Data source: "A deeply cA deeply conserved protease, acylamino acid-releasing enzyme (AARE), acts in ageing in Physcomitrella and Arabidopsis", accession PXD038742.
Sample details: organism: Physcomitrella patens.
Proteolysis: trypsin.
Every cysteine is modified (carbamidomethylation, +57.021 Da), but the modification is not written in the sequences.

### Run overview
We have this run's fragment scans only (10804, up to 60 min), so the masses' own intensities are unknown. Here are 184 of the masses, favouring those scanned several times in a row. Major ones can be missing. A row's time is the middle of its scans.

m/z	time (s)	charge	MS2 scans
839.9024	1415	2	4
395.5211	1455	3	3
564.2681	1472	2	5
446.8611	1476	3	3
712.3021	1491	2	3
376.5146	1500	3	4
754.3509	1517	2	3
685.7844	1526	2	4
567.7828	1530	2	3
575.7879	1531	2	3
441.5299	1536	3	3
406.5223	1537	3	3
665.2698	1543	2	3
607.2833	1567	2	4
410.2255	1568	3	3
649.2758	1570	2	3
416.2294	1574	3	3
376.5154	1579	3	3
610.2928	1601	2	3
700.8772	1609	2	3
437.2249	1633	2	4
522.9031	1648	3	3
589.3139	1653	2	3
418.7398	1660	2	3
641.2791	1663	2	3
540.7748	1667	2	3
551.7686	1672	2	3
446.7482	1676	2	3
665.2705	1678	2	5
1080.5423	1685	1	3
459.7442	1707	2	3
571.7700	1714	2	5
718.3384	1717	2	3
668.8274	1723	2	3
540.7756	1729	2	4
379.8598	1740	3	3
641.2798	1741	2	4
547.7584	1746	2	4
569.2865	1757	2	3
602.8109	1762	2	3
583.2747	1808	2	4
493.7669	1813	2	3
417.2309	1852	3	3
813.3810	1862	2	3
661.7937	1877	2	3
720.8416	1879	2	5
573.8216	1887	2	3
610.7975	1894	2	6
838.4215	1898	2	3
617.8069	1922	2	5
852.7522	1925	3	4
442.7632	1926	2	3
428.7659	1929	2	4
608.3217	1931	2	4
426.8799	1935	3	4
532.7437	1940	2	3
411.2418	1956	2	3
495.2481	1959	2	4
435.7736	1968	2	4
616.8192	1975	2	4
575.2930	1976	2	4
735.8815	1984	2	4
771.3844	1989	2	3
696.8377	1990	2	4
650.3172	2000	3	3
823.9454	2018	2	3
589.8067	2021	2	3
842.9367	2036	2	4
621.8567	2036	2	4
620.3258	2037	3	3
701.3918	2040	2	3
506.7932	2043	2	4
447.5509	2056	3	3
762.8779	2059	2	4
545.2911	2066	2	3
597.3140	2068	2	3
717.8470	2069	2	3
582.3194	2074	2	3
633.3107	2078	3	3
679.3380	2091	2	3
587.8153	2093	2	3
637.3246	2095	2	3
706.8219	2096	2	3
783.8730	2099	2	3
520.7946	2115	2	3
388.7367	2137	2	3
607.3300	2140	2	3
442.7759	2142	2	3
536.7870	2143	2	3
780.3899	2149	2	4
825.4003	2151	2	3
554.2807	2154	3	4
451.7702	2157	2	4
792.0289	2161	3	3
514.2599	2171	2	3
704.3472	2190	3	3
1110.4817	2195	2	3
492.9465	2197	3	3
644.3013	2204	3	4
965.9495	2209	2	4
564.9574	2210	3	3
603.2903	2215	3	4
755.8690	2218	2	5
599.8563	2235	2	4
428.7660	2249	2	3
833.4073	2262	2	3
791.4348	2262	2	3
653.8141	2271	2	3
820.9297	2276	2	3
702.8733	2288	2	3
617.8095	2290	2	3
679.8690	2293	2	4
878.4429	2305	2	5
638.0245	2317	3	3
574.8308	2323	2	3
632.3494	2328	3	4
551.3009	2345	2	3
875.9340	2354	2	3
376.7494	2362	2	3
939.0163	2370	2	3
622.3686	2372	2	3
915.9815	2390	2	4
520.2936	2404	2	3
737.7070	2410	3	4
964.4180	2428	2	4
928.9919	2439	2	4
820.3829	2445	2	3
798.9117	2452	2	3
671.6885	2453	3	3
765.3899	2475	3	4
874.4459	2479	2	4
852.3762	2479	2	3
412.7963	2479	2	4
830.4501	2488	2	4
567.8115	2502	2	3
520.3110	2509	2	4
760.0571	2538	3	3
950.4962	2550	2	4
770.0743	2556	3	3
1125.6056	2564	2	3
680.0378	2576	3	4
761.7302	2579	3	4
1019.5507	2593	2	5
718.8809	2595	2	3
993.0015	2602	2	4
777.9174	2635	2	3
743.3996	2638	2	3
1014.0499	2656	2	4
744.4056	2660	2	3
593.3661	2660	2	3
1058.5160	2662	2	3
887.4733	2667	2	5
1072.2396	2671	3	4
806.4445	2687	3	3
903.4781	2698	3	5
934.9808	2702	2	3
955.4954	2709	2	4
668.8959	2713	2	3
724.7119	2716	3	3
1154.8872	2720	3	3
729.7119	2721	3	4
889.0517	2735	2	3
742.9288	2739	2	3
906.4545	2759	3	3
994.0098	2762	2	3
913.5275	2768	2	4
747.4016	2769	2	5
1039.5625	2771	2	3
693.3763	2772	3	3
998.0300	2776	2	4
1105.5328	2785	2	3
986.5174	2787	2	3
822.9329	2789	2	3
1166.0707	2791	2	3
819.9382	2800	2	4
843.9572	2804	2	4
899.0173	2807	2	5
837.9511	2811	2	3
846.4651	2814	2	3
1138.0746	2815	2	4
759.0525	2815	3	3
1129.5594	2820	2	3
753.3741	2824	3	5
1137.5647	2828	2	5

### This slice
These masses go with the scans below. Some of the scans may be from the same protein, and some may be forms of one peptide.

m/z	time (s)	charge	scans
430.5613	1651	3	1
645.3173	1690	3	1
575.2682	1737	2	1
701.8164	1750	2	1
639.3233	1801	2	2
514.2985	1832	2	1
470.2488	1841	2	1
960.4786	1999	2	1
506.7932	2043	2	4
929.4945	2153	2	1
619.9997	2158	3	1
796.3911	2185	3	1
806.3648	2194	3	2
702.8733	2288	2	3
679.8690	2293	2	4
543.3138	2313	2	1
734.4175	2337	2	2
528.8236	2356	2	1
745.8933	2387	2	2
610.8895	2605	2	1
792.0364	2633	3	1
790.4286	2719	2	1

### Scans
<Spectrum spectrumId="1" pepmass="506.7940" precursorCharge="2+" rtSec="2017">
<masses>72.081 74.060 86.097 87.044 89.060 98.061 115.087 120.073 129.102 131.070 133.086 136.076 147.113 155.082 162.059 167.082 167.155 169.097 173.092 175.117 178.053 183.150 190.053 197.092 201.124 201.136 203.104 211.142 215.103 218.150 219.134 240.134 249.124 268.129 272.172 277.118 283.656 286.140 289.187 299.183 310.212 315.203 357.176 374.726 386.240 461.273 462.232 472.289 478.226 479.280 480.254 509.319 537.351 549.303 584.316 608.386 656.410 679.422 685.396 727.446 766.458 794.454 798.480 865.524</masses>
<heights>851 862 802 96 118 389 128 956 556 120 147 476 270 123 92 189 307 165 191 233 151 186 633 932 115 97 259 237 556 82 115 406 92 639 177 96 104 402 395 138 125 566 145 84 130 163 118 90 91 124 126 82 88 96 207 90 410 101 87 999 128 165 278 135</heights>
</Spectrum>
What each peak is: y1 +K = 147.113, y2 +A = 218.150, y6 = 685.396, y7 +L = 798.480, b2 +VD = 215.103, y1-H2O = 129.102, y2-NH3 = 201.124, b2-H2O = 197.092, imm. V = 72.081, imm. L/I = 86.097
Candidate peptides:
#1 VDLPDVRAK	0.35
#2 anything else	0.65

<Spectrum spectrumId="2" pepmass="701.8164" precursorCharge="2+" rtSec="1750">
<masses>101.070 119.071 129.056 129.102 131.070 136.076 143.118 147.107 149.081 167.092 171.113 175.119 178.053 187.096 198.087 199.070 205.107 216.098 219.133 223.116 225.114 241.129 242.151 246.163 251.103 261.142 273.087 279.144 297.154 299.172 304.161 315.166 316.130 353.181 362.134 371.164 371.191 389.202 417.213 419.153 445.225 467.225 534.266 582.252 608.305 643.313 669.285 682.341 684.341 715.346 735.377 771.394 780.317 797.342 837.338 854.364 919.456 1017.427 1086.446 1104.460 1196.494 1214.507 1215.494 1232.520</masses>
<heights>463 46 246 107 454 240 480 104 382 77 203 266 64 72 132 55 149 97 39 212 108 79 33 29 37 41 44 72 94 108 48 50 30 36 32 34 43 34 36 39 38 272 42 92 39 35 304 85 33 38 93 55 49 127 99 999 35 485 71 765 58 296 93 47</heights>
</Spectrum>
What each peak is: y1 +R = 175.119, y2 +E = 304.161, y3 +Y = 467.225, y4 +D = 582.252, y5 +S = 669.285, y6 +Q = 797.342, y7 +G = 854.364, y8 +Y = 1017.427, y9 +S = 1104.460, y10 +Q = 1232.520, b2 +GL = 171.113, b3 +Q = 299.172, y6-NH3 = 780.317, y7-NH3 = 837.338, y9-H2O = 1086.446, y10-H2O = 1214.507, y10-NH3 = 1215.494, a2 = 143.118, QS-H2O internal = 198.087, QS internal = 216.098, LQ internal = 242.151, SY internal = 251.103, imm. Q = 101.070, imm. Y = 136.076
Candidate peptides:
#1 GLQSYGQSDYER	0.99

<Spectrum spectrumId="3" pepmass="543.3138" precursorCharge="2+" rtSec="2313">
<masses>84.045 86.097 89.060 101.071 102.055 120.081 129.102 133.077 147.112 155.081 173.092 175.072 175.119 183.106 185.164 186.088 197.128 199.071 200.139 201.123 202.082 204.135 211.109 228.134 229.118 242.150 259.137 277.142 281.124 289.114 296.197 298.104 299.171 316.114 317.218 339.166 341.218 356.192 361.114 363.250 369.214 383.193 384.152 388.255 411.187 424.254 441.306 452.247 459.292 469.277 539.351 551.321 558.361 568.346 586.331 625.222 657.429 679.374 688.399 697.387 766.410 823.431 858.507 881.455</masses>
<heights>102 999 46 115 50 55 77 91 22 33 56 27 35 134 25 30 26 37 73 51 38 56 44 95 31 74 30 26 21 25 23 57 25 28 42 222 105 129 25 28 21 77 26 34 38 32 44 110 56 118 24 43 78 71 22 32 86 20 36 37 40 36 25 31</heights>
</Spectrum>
What each peak is: y1 +K = 147.112, y2 +G = 204.135, y3 +L = 317.218, y4 +A = 388.255, y5 +A = 459.292, y6 +V = 558.361, y7 +V = 657.429, b3 +EAD = 316.114, y1-H2O = 129.102, b3-H2O = 298.104, b4-H2O = 411.187, a1 = 102.055, a2 = 173.092, VAA internal = 242.150, VVAA internal = 341.218, imm. E-H2O = 84.045, imm. L/I = 86.097
Candidate peptides:
#1 EADIVVAALGK	0.99

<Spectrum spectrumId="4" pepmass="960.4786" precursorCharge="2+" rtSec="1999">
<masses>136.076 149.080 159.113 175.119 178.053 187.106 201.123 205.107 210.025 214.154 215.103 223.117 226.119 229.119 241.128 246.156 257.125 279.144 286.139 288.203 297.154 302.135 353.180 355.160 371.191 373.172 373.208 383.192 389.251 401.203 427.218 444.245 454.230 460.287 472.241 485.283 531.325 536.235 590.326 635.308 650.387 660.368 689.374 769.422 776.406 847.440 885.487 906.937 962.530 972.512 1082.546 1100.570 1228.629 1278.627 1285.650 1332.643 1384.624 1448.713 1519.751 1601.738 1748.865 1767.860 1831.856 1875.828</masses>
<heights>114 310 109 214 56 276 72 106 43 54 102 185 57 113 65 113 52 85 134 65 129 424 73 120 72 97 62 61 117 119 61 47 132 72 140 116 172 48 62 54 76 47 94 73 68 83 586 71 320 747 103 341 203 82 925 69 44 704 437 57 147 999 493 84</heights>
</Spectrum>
What each peak is: y1 +R = 175.119, y2 +I = 288.203, y3 +T = 389.251, y4 +A = 460.287, y5 +A = 531.325, y6 +E = 660.368, y8 +PQ = 885.487, y9 +S = 972.512, y10 +Q = 1100.570, y11 +Q = 1228.629, y12 +G = 1285.650, y13 +Y = 1448.713, y14 +A = 1519.751, b2 +SV = 187.106, b3 +D = 302.135, b4 +V = 401.203, b5 +A = 472.241, b6 +Y = 635.308, b4-H2O = 383.192, b5-H2O = 454.230, a2 = 159.113, a4 = 373.208, a5 = 444.245, VD internal = 215.103, PQ internal = 226.119, QQ internal = 257.125, DVA internal = 286.139, PQE internal = 355.160, EAAT internal = 373.172, imm. Y = 136.076
Candidate peptides:
#1 SVDVAYGQQSPQEAATIR	0.99

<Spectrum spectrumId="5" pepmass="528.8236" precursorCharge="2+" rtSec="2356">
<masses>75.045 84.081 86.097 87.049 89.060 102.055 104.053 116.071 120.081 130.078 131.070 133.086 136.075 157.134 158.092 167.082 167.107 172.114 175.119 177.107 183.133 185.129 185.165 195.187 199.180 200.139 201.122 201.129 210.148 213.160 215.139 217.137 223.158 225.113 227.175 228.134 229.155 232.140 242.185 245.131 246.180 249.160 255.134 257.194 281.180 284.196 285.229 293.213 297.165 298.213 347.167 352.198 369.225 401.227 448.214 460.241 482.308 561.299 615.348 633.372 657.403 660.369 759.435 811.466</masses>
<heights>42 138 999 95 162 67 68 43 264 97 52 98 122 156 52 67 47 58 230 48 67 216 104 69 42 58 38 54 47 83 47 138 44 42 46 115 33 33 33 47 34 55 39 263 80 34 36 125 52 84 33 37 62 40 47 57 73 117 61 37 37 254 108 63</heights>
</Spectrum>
What each peak is: y1 +R = 175.119, y3 +GD = 347.167, y4 +T = 448.214, y5 +I = 561.299, y6 +V = 660.369, y7 +V = 759.435, b2 +IA = 185.129, b3 +L = 298.213, y1-NH3 = 158.092, a2 = 157.134, ALV internal = 284.196, imm. L/I = 86.097
Candidate peptides:
#1 IALVVITGDR	0.70
#2 IAIVVITGDR	0.30
These differ only by I and L, which have the same mass.

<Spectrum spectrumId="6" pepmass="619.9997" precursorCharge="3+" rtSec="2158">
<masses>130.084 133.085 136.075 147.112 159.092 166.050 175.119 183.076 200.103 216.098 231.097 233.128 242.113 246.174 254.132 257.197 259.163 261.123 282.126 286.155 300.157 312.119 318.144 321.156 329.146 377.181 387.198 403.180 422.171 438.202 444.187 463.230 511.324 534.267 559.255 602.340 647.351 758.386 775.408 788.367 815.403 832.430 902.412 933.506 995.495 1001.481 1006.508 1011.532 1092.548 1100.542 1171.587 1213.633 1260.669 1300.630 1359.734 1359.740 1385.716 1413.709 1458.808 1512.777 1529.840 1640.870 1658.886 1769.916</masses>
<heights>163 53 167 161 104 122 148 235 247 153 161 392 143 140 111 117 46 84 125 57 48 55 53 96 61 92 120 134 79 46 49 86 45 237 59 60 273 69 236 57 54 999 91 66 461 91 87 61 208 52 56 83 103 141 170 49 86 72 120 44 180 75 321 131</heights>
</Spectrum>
What each peak is: y1 +K = 147.112, y8 = 933.506, y11 +NGR = 1260.669, y12 +V = 1359.740, y13 +V = 1458.808, y14 +A = 1529.840, y15 +E = 1658.886, b2 +AQ = 200.103, b3 +E = 329.146, y1-NH3 = 130.084, y15-H2O = 1640.870, y16-NH3 = 1769.916, b2-NH3 = 183.076, b3-NH3 = 312.119, EAV internal = 300.157
Candidate peptides:
#1 AQEAVVNGRPFSENLVK	0.99

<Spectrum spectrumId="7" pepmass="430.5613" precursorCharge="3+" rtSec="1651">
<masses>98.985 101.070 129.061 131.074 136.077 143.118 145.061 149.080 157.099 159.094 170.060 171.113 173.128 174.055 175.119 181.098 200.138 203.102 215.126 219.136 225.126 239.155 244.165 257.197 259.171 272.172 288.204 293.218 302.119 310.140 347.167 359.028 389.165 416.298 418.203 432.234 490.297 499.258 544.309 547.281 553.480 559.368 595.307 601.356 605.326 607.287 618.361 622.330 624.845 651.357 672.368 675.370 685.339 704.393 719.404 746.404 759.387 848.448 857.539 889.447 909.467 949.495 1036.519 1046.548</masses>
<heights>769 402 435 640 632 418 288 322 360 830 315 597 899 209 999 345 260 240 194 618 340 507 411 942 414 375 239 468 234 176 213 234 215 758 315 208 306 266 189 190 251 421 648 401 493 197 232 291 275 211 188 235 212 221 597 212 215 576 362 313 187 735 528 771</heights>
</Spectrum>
What each peak is: y3 +LRK = 416.298, y5 +SD = 618.361, y6 +T = 719.404, y7 +E = 848.448, y8 +T = 949.495, y9 +P = 1046.548, b2 +SG = 145.061, y3-NH3++ = 200.138
Candidate peptides:
#1 SGVPTETSDLRK	0.99

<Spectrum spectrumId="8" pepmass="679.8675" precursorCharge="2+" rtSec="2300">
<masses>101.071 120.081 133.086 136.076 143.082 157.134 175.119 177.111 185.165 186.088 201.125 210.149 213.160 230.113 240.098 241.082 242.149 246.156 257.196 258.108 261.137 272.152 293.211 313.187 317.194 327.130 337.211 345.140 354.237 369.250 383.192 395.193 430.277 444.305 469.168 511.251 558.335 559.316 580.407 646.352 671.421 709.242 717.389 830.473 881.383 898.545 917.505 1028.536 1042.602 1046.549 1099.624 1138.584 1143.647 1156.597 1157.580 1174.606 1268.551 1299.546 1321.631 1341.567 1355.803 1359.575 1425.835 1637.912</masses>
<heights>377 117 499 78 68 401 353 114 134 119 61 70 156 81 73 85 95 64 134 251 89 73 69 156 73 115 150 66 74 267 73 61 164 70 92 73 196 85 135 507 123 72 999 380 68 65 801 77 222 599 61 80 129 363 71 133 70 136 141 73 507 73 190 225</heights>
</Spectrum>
What each peak is: y1 +R = 175.119, y2 +A = 246.156, y3 +A = 317.194, y4 +L = 430.277, y5 +E = 559.316, y6 +S = 646.352, y7 +A = 717.389, y8 +I = 830.473, y9 +S = 917.505, y10 +E = 1046.549, y11 +Q = 1174.606, b3 +ALQ = 313.187, y10-H2O = 1028.536, y11-H2O = 1156.597, y11-NH3 = 1157.580, b5-H2O = 511.251, a2 = 157.134, AA internal = 143.082, SI internal = 201.125, QE-CO internal = 230.113, QE-H2O internal = 240.098, LQ internal = 242.149, QE internal = 258.108, QES-H2O internal = 327.130, QES internal = 345.140, imm. Q = 101.071
Candidate peptides:
#1 ALQESIASELAAR	0.99

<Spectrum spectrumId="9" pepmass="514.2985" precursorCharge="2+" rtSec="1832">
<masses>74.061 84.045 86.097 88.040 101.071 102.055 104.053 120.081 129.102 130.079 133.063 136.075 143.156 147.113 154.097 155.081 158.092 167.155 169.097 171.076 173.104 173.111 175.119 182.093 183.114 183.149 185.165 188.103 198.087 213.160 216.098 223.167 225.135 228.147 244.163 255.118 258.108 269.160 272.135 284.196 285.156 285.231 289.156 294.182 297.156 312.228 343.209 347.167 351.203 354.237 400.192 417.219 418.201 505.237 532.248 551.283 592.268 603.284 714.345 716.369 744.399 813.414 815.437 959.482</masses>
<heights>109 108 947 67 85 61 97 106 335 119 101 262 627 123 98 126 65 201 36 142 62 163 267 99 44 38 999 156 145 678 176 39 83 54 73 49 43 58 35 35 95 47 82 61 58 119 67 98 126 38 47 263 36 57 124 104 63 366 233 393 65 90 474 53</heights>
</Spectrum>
What each peak is: y1 +R = 175.119, y3 +QN = 417.219, y4 +D = 532.248, y5 +A = 603.284, y6 +L = 716.369, y7 +V = 815.437, b2 +VI = 213.160, b3 +V = 312.228, y1-NH3 = 158.092, y2-NH3 = 272.135, y3-NH3 = 400.192, a2 = 185.165, VLA internal = 284.196, imm. Q-NH3 = 84.045, imm. L/I = 86.097, imm. D = 88.040, imm. Q = 101.071
Candidate peptides:
#1 VIVLADQNR	0.99
Probably co-isolated: NTVYAEGFK, charge 2, m/z 514.76; its peaks: y1 = 147.113, b2 = 216.098, y2 = 294.182, y3 = 351.203, y5 = 551.283, y6 = 714.345, y7 = 813.414

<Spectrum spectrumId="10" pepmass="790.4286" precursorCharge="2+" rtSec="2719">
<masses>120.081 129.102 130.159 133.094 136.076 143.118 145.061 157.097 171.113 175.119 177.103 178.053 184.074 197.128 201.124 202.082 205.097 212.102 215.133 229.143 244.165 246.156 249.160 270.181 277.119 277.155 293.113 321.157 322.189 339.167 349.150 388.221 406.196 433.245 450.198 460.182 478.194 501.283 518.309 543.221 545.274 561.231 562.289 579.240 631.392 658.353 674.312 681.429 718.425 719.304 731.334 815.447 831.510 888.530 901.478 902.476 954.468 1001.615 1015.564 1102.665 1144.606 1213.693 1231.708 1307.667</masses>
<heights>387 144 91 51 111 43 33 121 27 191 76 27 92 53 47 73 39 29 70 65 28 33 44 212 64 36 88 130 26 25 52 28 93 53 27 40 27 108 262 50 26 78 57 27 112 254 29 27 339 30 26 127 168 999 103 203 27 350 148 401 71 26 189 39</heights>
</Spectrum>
What each peak is: y1 +R = 175.119, y2 +F = 322.189, y4 +PV = 518.309, y5 +L = 631.392, y6 +S = 718.425, y7 +L = 831.510, y8 +G = 888.530, y9 +L = 1001.615, y10 +T = 1102.665, y11 +E = 1231.708, b2 +SG = 145.061, b3 +G = 202.082, b4 +F = 349.150, b5 +E = 478.194, b6 +T = 579.240, y4-NH3 = 501.283, y11-H2O = 1213.693, b3-H2O = 184.074, b5-H2O = 460.182, b6-H2O = 561.231, b7-H2O = 674.312, b8-H2O = 731.334, a4 = 321.157, a5 = 450.198, LG-CO internal = 143.118, LG internal = 171.113, GF-CO internal = 177.103, PV internal = 197.128, LS internal = 201.124, GF internal = 205.097, FE internal = 277.119, imm. F = 120.081
Candidate peptides:
#1 SGGFETLGLSLPVFR	0.99

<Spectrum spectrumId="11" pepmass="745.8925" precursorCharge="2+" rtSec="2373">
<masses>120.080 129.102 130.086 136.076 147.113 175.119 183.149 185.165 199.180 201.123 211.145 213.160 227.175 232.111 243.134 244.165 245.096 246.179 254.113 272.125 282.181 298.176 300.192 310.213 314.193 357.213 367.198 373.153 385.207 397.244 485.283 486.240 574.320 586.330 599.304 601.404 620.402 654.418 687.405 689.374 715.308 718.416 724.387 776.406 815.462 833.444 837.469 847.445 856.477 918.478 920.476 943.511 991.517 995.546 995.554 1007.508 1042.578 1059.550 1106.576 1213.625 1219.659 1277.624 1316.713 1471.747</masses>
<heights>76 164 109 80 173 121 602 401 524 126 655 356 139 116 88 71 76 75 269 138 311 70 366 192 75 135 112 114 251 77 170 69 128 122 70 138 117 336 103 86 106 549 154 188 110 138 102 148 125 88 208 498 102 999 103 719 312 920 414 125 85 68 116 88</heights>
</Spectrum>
What each peak is: y1 +K = 147.113, y6 = 718.416, y7 +D = 833.444, y8 +S = 920.476, y9 +S = 1007.508, y10 +V = 1106.576, y11 +L = 1219.659, y12 +P = 1316.713, b3 +SSP = 272.125, b4 +L = 385.207, y1-H2O = 129.102, y1-NH3 = 130.086, y6-CH4SO = 654.418, y8-CH4SO = 856.477, y9-CH4SO = 943.511, y10-CH4SO = 1042.578, b3-H2O = 254.113, b4-H2O = 367.198, a4 = 357.213, SPL internal = 298.176, PLV internal = 310.213, SPLV internal = 397.244, PLVSSD internal = 599.304
Candidate peptides:
#1 SSPLVSSDPTM[Oxidation]LLK	0.99
Probably co-isolated: VLSMPM[Oxidation]QINDVVK, charge 2, m/z 745.39; its peaks: b2 = 213.160, y2 = 246.179, b3 = 300.192, y5 = 574.320, y6 = 687.405, y7 = 815.462, y9 = 1059.550, y11 = 1277.624

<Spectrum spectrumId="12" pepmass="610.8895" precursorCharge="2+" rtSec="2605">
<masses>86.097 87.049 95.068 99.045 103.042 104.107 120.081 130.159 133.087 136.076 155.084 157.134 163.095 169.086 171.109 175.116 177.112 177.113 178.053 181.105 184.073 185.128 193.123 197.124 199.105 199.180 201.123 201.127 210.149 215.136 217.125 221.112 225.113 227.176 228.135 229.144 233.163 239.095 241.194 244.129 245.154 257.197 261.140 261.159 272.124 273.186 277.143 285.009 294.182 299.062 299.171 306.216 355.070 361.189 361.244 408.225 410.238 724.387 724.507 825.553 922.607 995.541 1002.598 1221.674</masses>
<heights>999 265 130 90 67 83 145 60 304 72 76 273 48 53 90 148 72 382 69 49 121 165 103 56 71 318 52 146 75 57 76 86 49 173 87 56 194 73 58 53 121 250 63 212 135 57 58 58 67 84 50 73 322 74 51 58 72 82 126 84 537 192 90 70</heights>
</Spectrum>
What each peak is: y1 +R = 175.116, y5++ = 306.216, y6 +L = 724.507, y7 +T = 825.553, y8 +P = 922.607, b2 +AL = 185.128, b3 +N = 299.171, a2 = 157.134, imm. L/I = 86.097
Candidate peptides:
#1 ALNPTLPILIR	0.99

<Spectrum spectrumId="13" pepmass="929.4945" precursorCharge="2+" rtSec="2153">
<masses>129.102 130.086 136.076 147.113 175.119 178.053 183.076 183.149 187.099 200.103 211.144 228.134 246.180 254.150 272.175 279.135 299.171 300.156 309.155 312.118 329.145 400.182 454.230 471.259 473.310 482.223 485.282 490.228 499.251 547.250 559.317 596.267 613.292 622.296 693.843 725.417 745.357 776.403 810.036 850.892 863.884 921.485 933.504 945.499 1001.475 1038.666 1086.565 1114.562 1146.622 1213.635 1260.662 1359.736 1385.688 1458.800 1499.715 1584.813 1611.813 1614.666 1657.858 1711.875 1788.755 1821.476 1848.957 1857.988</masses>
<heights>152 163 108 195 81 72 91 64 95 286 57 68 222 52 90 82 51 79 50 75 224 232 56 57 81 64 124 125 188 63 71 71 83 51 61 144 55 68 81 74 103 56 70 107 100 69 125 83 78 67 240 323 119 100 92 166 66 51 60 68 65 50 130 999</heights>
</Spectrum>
The same neutral mass as scan 6, in a different charge state and at about the same time. Shared peaks include that scan's b2, b3, y1, y8, y11, y12 and y13.
What each peak is: y1 +K = 147.113, y2 +V = 246.180, y4 +NL = 473.310, y8 = 933.504, y10 +GR = 1146.622, y11 +N = 1260.662, y12 +V = 1359.736, y13 +V = 1458.800, b2 +AQ = 200.103, b3 +E = 329.145, b4 +A = 400.182, b5 +V = 499.251, b13 = 1385.688, b14 +N = 1499.715, b16 +LV = 1711.875, y1-H2O = 129.102, y1-NH3 = 130.086, b2-NH3 = 183.076, b3-NH3 = 312.118, b5-NH3 = 482.223, a5 = 471.259, p = 1857.988, EAV internal = 300.156
Candidate peptides:
#1 AQEAVVNGRPFSENLVK	0.99

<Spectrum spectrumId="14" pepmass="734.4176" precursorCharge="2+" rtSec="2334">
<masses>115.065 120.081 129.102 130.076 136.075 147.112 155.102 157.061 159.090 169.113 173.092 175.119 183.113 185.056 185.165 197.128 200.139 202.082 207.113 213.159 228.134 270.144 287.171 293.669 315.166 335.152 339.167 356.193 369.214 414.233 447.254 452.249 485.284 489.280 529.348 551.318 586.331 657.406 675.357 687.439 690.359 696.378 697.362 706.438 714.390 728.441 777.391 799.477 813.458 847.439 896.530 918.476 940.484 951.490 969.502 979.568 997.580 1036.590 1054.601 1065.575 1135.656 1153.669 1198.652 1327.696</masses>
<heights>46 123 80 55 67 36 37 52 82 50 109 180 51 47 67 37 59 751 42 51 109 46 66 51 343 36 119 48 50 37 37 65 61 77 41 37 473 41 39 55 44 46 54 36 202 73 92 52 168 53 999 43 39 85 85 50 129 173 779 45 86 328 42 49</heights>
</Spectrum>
What each peak is: y1 +R = 175.119, y4 +LLQ = 529.348, y5 +Q = 657.406, y6 +A = 728.441, y7 +A = 799.477, y8 +P = 896.530, y9 +T = 997.580, y10 +G = 1054.601, y11 +V = 1153.669, b2 +SN = 202.082, b3 +I = 315.166, b4 +V = 414.233, y9-H2O = 979.568, y10-H2O = 1036.590, y11-H2O = 1135.656, b2-NH3 = 185.056, a3 = 287.171, IV-CO internal = 185.165, NI-CO internal = 200.139, IV internal = 213.159, NI internal = 228.134, TPA internal = 270.144
Candidate peptides:
#1 SNIVGTPAAQLLQR	0.99

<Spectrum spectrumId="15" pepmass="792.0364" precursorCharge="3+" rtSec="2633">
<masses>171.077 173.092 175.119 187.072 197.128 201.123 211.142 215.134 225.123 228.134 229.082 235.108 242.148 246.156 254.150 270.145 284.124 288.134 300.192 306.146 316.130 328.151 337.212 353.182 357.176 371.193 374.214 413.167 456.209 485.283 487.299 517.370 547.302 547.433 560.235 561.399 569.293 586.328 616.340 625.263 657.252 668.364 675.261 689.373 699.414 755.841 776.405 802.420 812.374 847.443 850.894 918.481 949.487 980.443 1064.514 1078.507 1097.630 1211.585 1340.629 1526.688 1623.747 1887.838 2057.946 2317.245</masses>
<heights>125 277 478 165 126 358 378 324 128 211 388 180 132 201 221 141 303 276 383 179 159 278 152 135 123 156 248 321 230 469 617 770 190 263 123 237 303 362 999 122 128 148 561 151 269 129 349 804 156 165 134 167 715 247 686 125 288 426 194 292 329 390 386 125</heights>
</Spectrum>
What each peak is: y1 +R = 175.119, y2 +A = 246.156, y3 +Q = 374.214, y4 +L = 487.299, y5 +E = 616.340, y6 +W = 802.420, y7 +F = 949.487, y8 +D = 1064.514, y9 +F = 1211.585, y10 +E = 1340.629, y12 +GE = 1526.688, y13 +P = 1623.747, y13++ = 812.374, b2 +SI = 201.123, b3-H2O = 270.145, b4-H2O = 371.193, PGE internal = 284.124, PGEE internal = 413.167, PGEEF internal = 560.235, PGEEFD internal = 675.261
Candidate peptides:
#1 SISTYAQPGEEFDFWELQAR	0.99

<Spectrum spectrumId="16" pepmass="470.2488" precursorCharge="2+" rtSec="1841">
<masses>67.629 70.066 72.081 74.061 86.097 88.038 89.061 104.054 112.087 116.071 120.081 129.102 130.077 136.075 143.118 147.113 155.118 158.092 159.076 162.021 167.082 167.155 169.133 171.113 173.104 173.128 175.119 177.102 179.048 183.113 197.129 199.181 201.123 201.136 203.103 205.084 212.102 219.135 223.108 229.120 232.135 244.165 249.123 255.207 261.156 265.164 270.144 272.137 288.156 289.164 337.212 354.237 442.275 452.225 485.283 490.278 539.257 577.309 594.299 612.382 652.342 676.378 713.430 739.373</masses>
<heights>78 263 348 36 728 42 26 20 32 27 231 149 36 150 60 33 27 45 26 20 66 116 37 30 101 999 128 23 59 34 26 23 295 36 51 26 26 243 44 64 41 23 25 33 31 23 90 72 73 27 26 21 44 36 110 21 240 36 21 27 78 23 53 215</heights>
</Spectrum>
What each peak is: y1 +R = 175.119, y2 +N = 289.164, y3 +Y = 452.225, y4 +S = 539.257, y5 +I = 652.342, y6 +S = 739.373, b2 +SL = 201.123, b3 +S = 288.156, y1-NH3 = 158.092, y2-NH3 = 272.137, b2-H2O = 183.113, b3-H2O = 270.144, a2 = 173.128, imm. L/I = 86.097, imm. R-NH3 = 112.087, imm. Y = 136.075
Candidate peptides:
#1 SLSISYNR	0.99

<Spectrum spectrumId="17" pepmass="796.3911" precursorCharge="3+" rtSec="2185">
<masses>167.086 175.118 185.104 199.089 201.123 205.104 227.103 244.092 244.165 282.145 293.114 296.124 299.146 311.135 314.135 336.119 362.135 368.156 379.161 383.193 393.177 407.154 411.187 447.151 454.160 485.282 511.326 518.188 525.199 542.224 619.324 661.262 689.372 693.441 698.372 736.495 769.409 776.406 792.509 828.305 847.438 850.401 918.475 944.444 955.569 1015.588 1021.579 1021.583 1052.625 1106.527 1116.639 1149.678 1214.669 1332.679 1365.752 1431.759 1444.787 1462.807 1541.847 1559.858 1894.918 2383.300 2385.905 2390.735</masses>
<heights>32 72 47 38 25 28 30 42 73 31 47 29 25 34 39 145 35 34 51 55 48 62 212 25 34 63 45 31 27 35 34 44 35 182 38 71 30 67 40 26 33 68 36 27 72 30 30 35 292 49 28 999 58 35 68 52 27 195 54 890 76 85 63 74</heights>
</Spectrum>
What each peak is: y2 +PK = 244.165, y6 = 693.441, y7 +V = 792.509, y8 +Y = 955.569, y9 +P = 1052.625, y10 +P = 1149.678, y12 +SE = 1365.752, y13 +P = 1462.807, y14 +P = 1559.858, b3 +YGD = 336.119, b4 +A = 407.154, b7 +YEE = 828.305, y13-H2O = 1444.787, y14-H2O = 1541.847, a4 = 379.161, EP internal = 227.103, GDA internal = 244.092, PPS internal = 282.145, YE internal = 293.114, PSE-H2O internal = 296.124, PSE internal = 314.135, EPPS internal = 411.187
Candidate peptides:
#1 YGDAYEEPPSEPPYVPRPVPK	0.99

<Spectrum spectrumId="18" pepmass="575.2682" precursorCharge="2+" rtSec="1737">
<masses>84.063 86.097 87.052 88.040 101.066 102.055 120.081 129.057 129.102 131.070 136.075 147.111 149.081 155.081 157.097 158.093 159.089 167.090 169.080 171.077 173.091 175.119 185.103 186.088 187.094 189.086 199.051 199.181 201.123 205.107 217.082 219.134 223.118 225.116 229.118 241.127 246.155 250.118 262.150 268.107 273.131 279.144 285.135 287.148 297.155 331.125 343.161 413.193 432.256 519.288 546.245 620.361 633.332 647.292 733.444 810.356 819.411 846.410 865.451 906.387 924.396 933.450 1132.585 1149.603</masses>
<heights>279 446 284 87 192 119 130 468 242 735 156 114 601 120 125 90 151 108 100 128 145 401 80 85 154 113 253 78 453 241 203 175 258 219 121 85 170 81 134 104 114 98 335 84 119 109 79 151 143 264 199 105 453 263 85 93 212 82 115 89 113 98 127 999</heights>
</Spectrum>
What each peak is: y1 +R = 175.119, y2 +S = 262.150, y4 +AV = 432.256, y5 +S = 519.288, y6 +N = 633.332, y7 +W = 819.411, y8 +N = 933.450, b2 +TD = 217.082, b3 +N = 331.125, y1-NH3 = 158.093, a2 = 189.086, imm. D = 88.040
Candidate peptides:
#1 TDNWNSAVSR	0.99

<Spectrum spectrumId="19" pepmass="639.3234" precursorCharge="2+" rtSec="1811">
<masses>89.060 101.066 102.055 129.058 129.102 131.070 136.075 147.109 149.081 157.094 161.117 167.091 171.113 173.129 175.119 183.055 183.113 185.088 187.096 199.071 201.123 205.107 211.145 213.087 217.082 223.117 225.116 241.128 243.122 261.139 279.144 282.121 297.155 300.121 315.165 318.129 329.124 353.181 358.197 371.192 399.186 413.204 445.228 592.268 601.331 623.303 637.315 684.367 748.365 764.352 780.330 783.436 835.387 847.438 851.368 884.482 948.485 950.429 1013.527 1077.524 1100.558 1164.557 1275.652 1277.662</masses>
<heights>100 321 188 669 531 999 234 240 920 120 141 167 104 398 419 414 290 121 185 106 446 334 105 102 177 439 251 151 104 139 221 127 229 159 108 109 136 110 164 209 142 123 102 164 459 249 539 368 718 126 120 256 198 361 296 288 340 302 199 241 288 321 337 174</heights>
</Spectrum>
What each peak is: y1 +R = 175.119, y8 = 948.485, y9 +E = 1077.524, y10 +S = 1164.557, b2 +LS = 201.123, b2-H2O = 183.113, a2 = 173.129, imm. E = 102.055
Candidate peptides:
#1 LSEELATPFDR	0.25
#2 VTEVYELPDGR	0.20
#3 anything else	0.55
Another sequence also explains some of the peaks.

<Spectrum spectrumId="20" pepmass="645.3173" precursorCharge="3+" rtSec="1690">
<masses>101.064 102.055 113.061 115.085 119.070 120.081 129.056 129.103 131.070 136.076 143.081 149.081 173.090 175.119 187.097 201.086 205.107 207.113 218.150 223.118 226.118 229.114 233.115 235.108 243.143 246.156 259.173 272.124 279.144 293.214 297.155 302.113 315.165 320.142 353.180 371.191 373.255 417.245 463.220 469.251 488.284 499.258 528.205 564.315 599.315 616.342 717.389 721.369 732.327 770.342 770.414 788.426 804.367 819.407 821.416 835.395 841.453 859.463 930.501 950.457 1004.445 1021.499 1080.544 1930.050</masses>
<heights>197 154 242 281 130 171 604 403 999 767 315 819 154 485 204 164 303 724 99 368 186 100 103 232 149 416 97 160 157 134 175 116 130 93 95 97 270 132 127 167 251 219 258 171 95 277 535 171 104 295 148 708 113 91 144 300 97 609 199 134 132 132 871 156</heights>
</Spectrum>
What each peak is: y1 +R = 175.119, y3 +VV = 373.255, y4 +D = 488.284, y5 +Q = 616.342, y6 +T = 717.389, y7 +A = 788.426, y8 +A = 859.463, y9 +A = 930.501, b2 +AY = 235.108, b9 = 1004.445, y5-NH3 = 599.315, y7-H2O = 770.414, y8-H2O = 841.453, a2 = 207.113, AAAT internal = 315.165, PSNND internal = 528.205, imm. Y = 136.076
Candidate peptides:
#1 AYNKPSNNDAAATQDVVR	0.99

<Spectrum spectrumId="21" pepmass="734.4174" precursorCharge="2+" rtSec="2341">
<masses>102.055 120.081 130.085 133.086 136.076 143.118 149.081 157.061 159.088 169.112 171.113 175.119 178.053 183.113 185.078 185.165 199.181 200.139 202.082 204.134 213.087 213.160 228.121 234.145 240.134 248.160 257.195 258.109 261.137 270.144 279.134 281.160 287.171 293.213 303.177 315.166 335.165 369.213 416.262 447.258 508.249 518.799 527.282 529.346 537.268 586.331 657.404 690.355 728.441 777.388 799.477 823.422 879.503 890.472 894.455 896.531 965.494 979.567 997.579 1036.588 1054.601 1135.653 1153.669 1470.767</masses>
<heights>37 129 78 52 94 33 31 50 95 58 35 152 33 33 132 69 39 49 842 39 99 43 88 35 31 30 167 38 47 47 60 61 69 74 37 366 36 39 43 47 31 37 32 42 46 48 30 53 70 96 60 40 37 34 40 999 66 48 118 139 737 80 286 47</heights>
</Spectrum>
The same precursor as scan 14 and at about the same time. The peaks in common include scan 14's y4, y5, y6, y7, y8, y9, y10 and y11.
What each peak is: y1 +R = 175.119, y2 +Q = 303.177, y3 +L = 416.262, y4 +L = 529.346, y5 +Q = 657.404, y6 +A = 728.441, y7 +A = 799.477, y8 +P = 896.531, y9 +T = 997.579, y10 +G = 1054.601, y11 +V = 1153.669, b2 +SN = 202.082, b3 +I = 315.166, y8-NH3 = 879.503, y9-H2O = 979.567, y10-H2O = 1036.588, y10-H2O++ = 518.799, y11-H2O = 1135.653, a3 = 287.171, IV-CO internal = 185.165, IV internal = 213.160, PAA internal = 240.134, TPA internal = 270.144
Candidate peptides:
#1 SNIVGTPAAQLLQR	0.99

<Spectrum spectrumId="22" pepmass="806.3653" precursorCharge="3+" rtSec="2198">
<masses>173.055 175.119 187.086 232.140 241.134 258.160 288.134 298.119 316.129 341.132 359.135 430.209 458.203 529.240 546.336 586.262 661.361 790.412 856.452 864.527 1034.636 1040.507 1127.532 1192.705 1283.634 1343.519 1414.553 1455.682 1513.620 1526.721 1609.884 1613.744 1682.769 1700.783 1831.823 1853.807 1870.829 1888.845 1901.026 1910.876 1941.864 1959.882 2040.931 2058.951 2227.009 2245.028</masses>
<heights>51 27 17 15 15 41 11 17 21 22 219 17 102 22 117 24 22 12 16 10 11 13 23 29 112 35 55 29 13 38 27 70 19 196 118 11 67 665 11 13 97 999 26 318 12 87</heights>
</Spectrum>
What each peak is: -
Candidate peptides: unknown

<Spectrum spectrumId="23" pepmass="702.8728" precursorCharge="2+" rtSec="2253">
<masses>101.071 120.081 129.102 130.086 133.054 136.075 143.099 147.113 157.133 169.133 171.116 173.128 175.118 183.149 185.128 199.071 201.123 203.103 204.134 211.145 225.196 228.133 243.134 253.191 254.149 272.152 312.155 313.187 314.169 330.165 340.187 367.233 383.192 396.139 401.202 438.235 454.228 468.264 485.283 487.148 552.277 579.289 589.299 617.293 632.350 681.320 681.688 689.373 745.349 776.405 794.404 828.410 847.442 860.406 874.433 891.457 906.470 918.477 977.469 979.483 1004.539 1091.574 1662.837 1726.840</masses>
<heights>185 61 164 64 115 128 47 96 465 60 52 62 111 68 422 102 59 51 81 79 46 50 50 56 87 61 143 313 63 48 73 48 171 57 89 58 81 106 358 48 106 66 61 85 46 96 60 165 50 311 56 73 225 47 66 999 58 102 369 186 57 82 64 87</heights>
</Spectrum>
What each peak is: y1 +K = 147.113, y3 +YQ = 438.235, y4 +N = 552.277, y5 +E = 681.320, y6 +L = 794.404, y7 +P = 891.457, y8 +L = 1004.539, y9 +S = 1091.574, b2 +AL = 185.128, b3 +E = 314.169, b4 +S = 401.202, y1-H2O = 129.102, y1-NH3 = 130.086, y7-NH3 = 874.433, b4-H2O = 383.192, a2 = 157.133, SL-CO internal = 173.128, LP-CO internal = 183.149, SL internal = 201.123, LP internal = 211.145, LE internal = 243.134, LES-H2O internal = 312.155, LES internal = 330.165, PLE internal = 340.187, PLEN internal = 454.228, PLENY internal = 617.293, PLENYQ internal = 745.349, imm. Q = 101.071, imm. Y = 136.075
Candidate peptides:
#1 ALESLPLENYQK	0.99

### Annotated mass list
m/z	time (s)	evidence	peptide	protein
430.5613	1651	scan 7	SGVPTETSDLRK	CASTOR/POLLUX/SYM8 ion channel conserved domain-containing protein (A0A2K1KGJ5)
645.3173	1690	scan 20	AYNKPSNNDAAATQDVVR	RanBP2-type domain-containing protein (A0A2K1J4G7)
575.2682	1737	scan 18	TDNWNSAVSR	RanBP2-type domain-containing protein (A0A2K1J4G7)
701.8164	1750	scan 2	GLQSYGQSDYER	RanBP2-type domain-containing protein (A0A2K1J4G7)
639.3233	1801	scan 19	LSEELATPFDR (only a guess)	-
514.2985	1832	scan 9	VIVLADQNR	CASTOR/POLLUX/SYM8 ion channel conserved domain-containing protein (A0A2K1KGJ5)
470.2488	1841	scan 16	SLSISYNR	F-ATPase gamma subunit (A0A2K1KM32)
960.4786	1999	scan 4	SVDVAYGQQSPQEAATIR	RING-type domain-containing protein (A0A2K1L1F6)
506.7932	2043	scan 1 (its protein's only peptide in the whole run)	VDLPDVRAK (only a guess)	DUF7953 domain-containing protein (A0A2K1L067), if the peptide is right (rests on one peptide)
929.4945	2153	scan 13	AQEAVVNGRPFSENLVK	F-ATPase gamma subunit (A0A2K1KM32)
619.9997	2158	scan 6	AQEAVVNGRPFSENLVK	F-ATPase gamma subunit (A0A2K1KM32)
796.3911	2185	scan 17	YGDAYEEPPSEPPYVPRPVPK	RING-type domain-containing protein (A0A2K1L1F6)
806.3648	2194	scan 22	unlabelled	-
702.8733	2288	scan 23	ALESLPLENYQK	CASTOR/POLLUX/SYM8 ion channel conserved domain-containing protein (A0A2K1KGJ5)
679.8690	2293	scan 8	ALQESIASELAAR	F-ATPase gamma subunit (A0A2K1KM32)
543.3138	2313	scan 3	EADIVVAALGK	Uncharacterized protein (A0A2K1KBE0)
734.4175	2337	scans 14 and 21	SNIVGTPAAQLLQR	Uncharacterized protein (A0A2K1KBE0)
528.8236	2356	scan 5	IALVVITGDR (I or L uncertain)	F-ATPase gamma subunit (A0A2K1KM32)
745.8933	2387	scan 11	SSPLVSSDPTM[Oxidation]LLK	CASTOR/POLLUX/SYM8 ion channel conserved domain-containing protein (A0A2K1KGJ5)
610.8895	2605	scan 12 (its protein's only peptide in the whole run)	ALNPTLPILIR	Ribosomal protein/NADH dehydrogenase domain-containing protein (A0A2K1IUJ9) (rests on one peptide)
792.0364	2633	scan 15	SISTYAQPGEEFDFWELQAR	CASTOR/POLLUX/SYM8 ion channel conserved domain-containing protein (A0A2K1KGJ5)
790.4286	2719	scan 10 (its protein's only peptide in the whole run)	SGGFETLGLSLPVFR	RNA helicase (A0A2K1JGN6) (rests on one peptide)

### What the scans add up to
- Scans 2, 18 and 20: 3 peptides of RanBP2-type domain-containing protein (LOC112294519, A0A2K1J4G7, Physcomitrium patens). These scans cover residues 289-306, 506-517 and 643-652 of its 826 residues.
- Scans 3, 14 and 21: 2 peptides of Uncharacterized protein (LOC112284233, A0A2K1KBE0, Physcomitrium patens). These scans cover residues 228-241 and 262-272 of its 354 residues.
- Scans 4 and 17: 2 peptides of RING-type domain-containing protein (LOC112278782, A0A2K1L1F6, Physcomitrium patens). These scans cover residues 45-65 and 234-251 of its 483 residues.
- Scans 5, 6, 8, 13 and 16: 4 peptides of F-ATPase gamma subunit (LOC112281398, A0A2K1KM32, Physcomitrium patens). These scans cover residues 89-105, 132-141, 321-333 and 350-357 of its 378 residues.
- Scans 7, 9, 11, 15 and 23: 5 peptides of CASTOR/POLLUX/SYM8 ion channel conserved domain-containing protein (LOC112283644, A0A2K1KGJ5, Physcomitrium patens). These scans cover residues 345-356, 433-446, 648-668 and 757-776 of its 825 residues.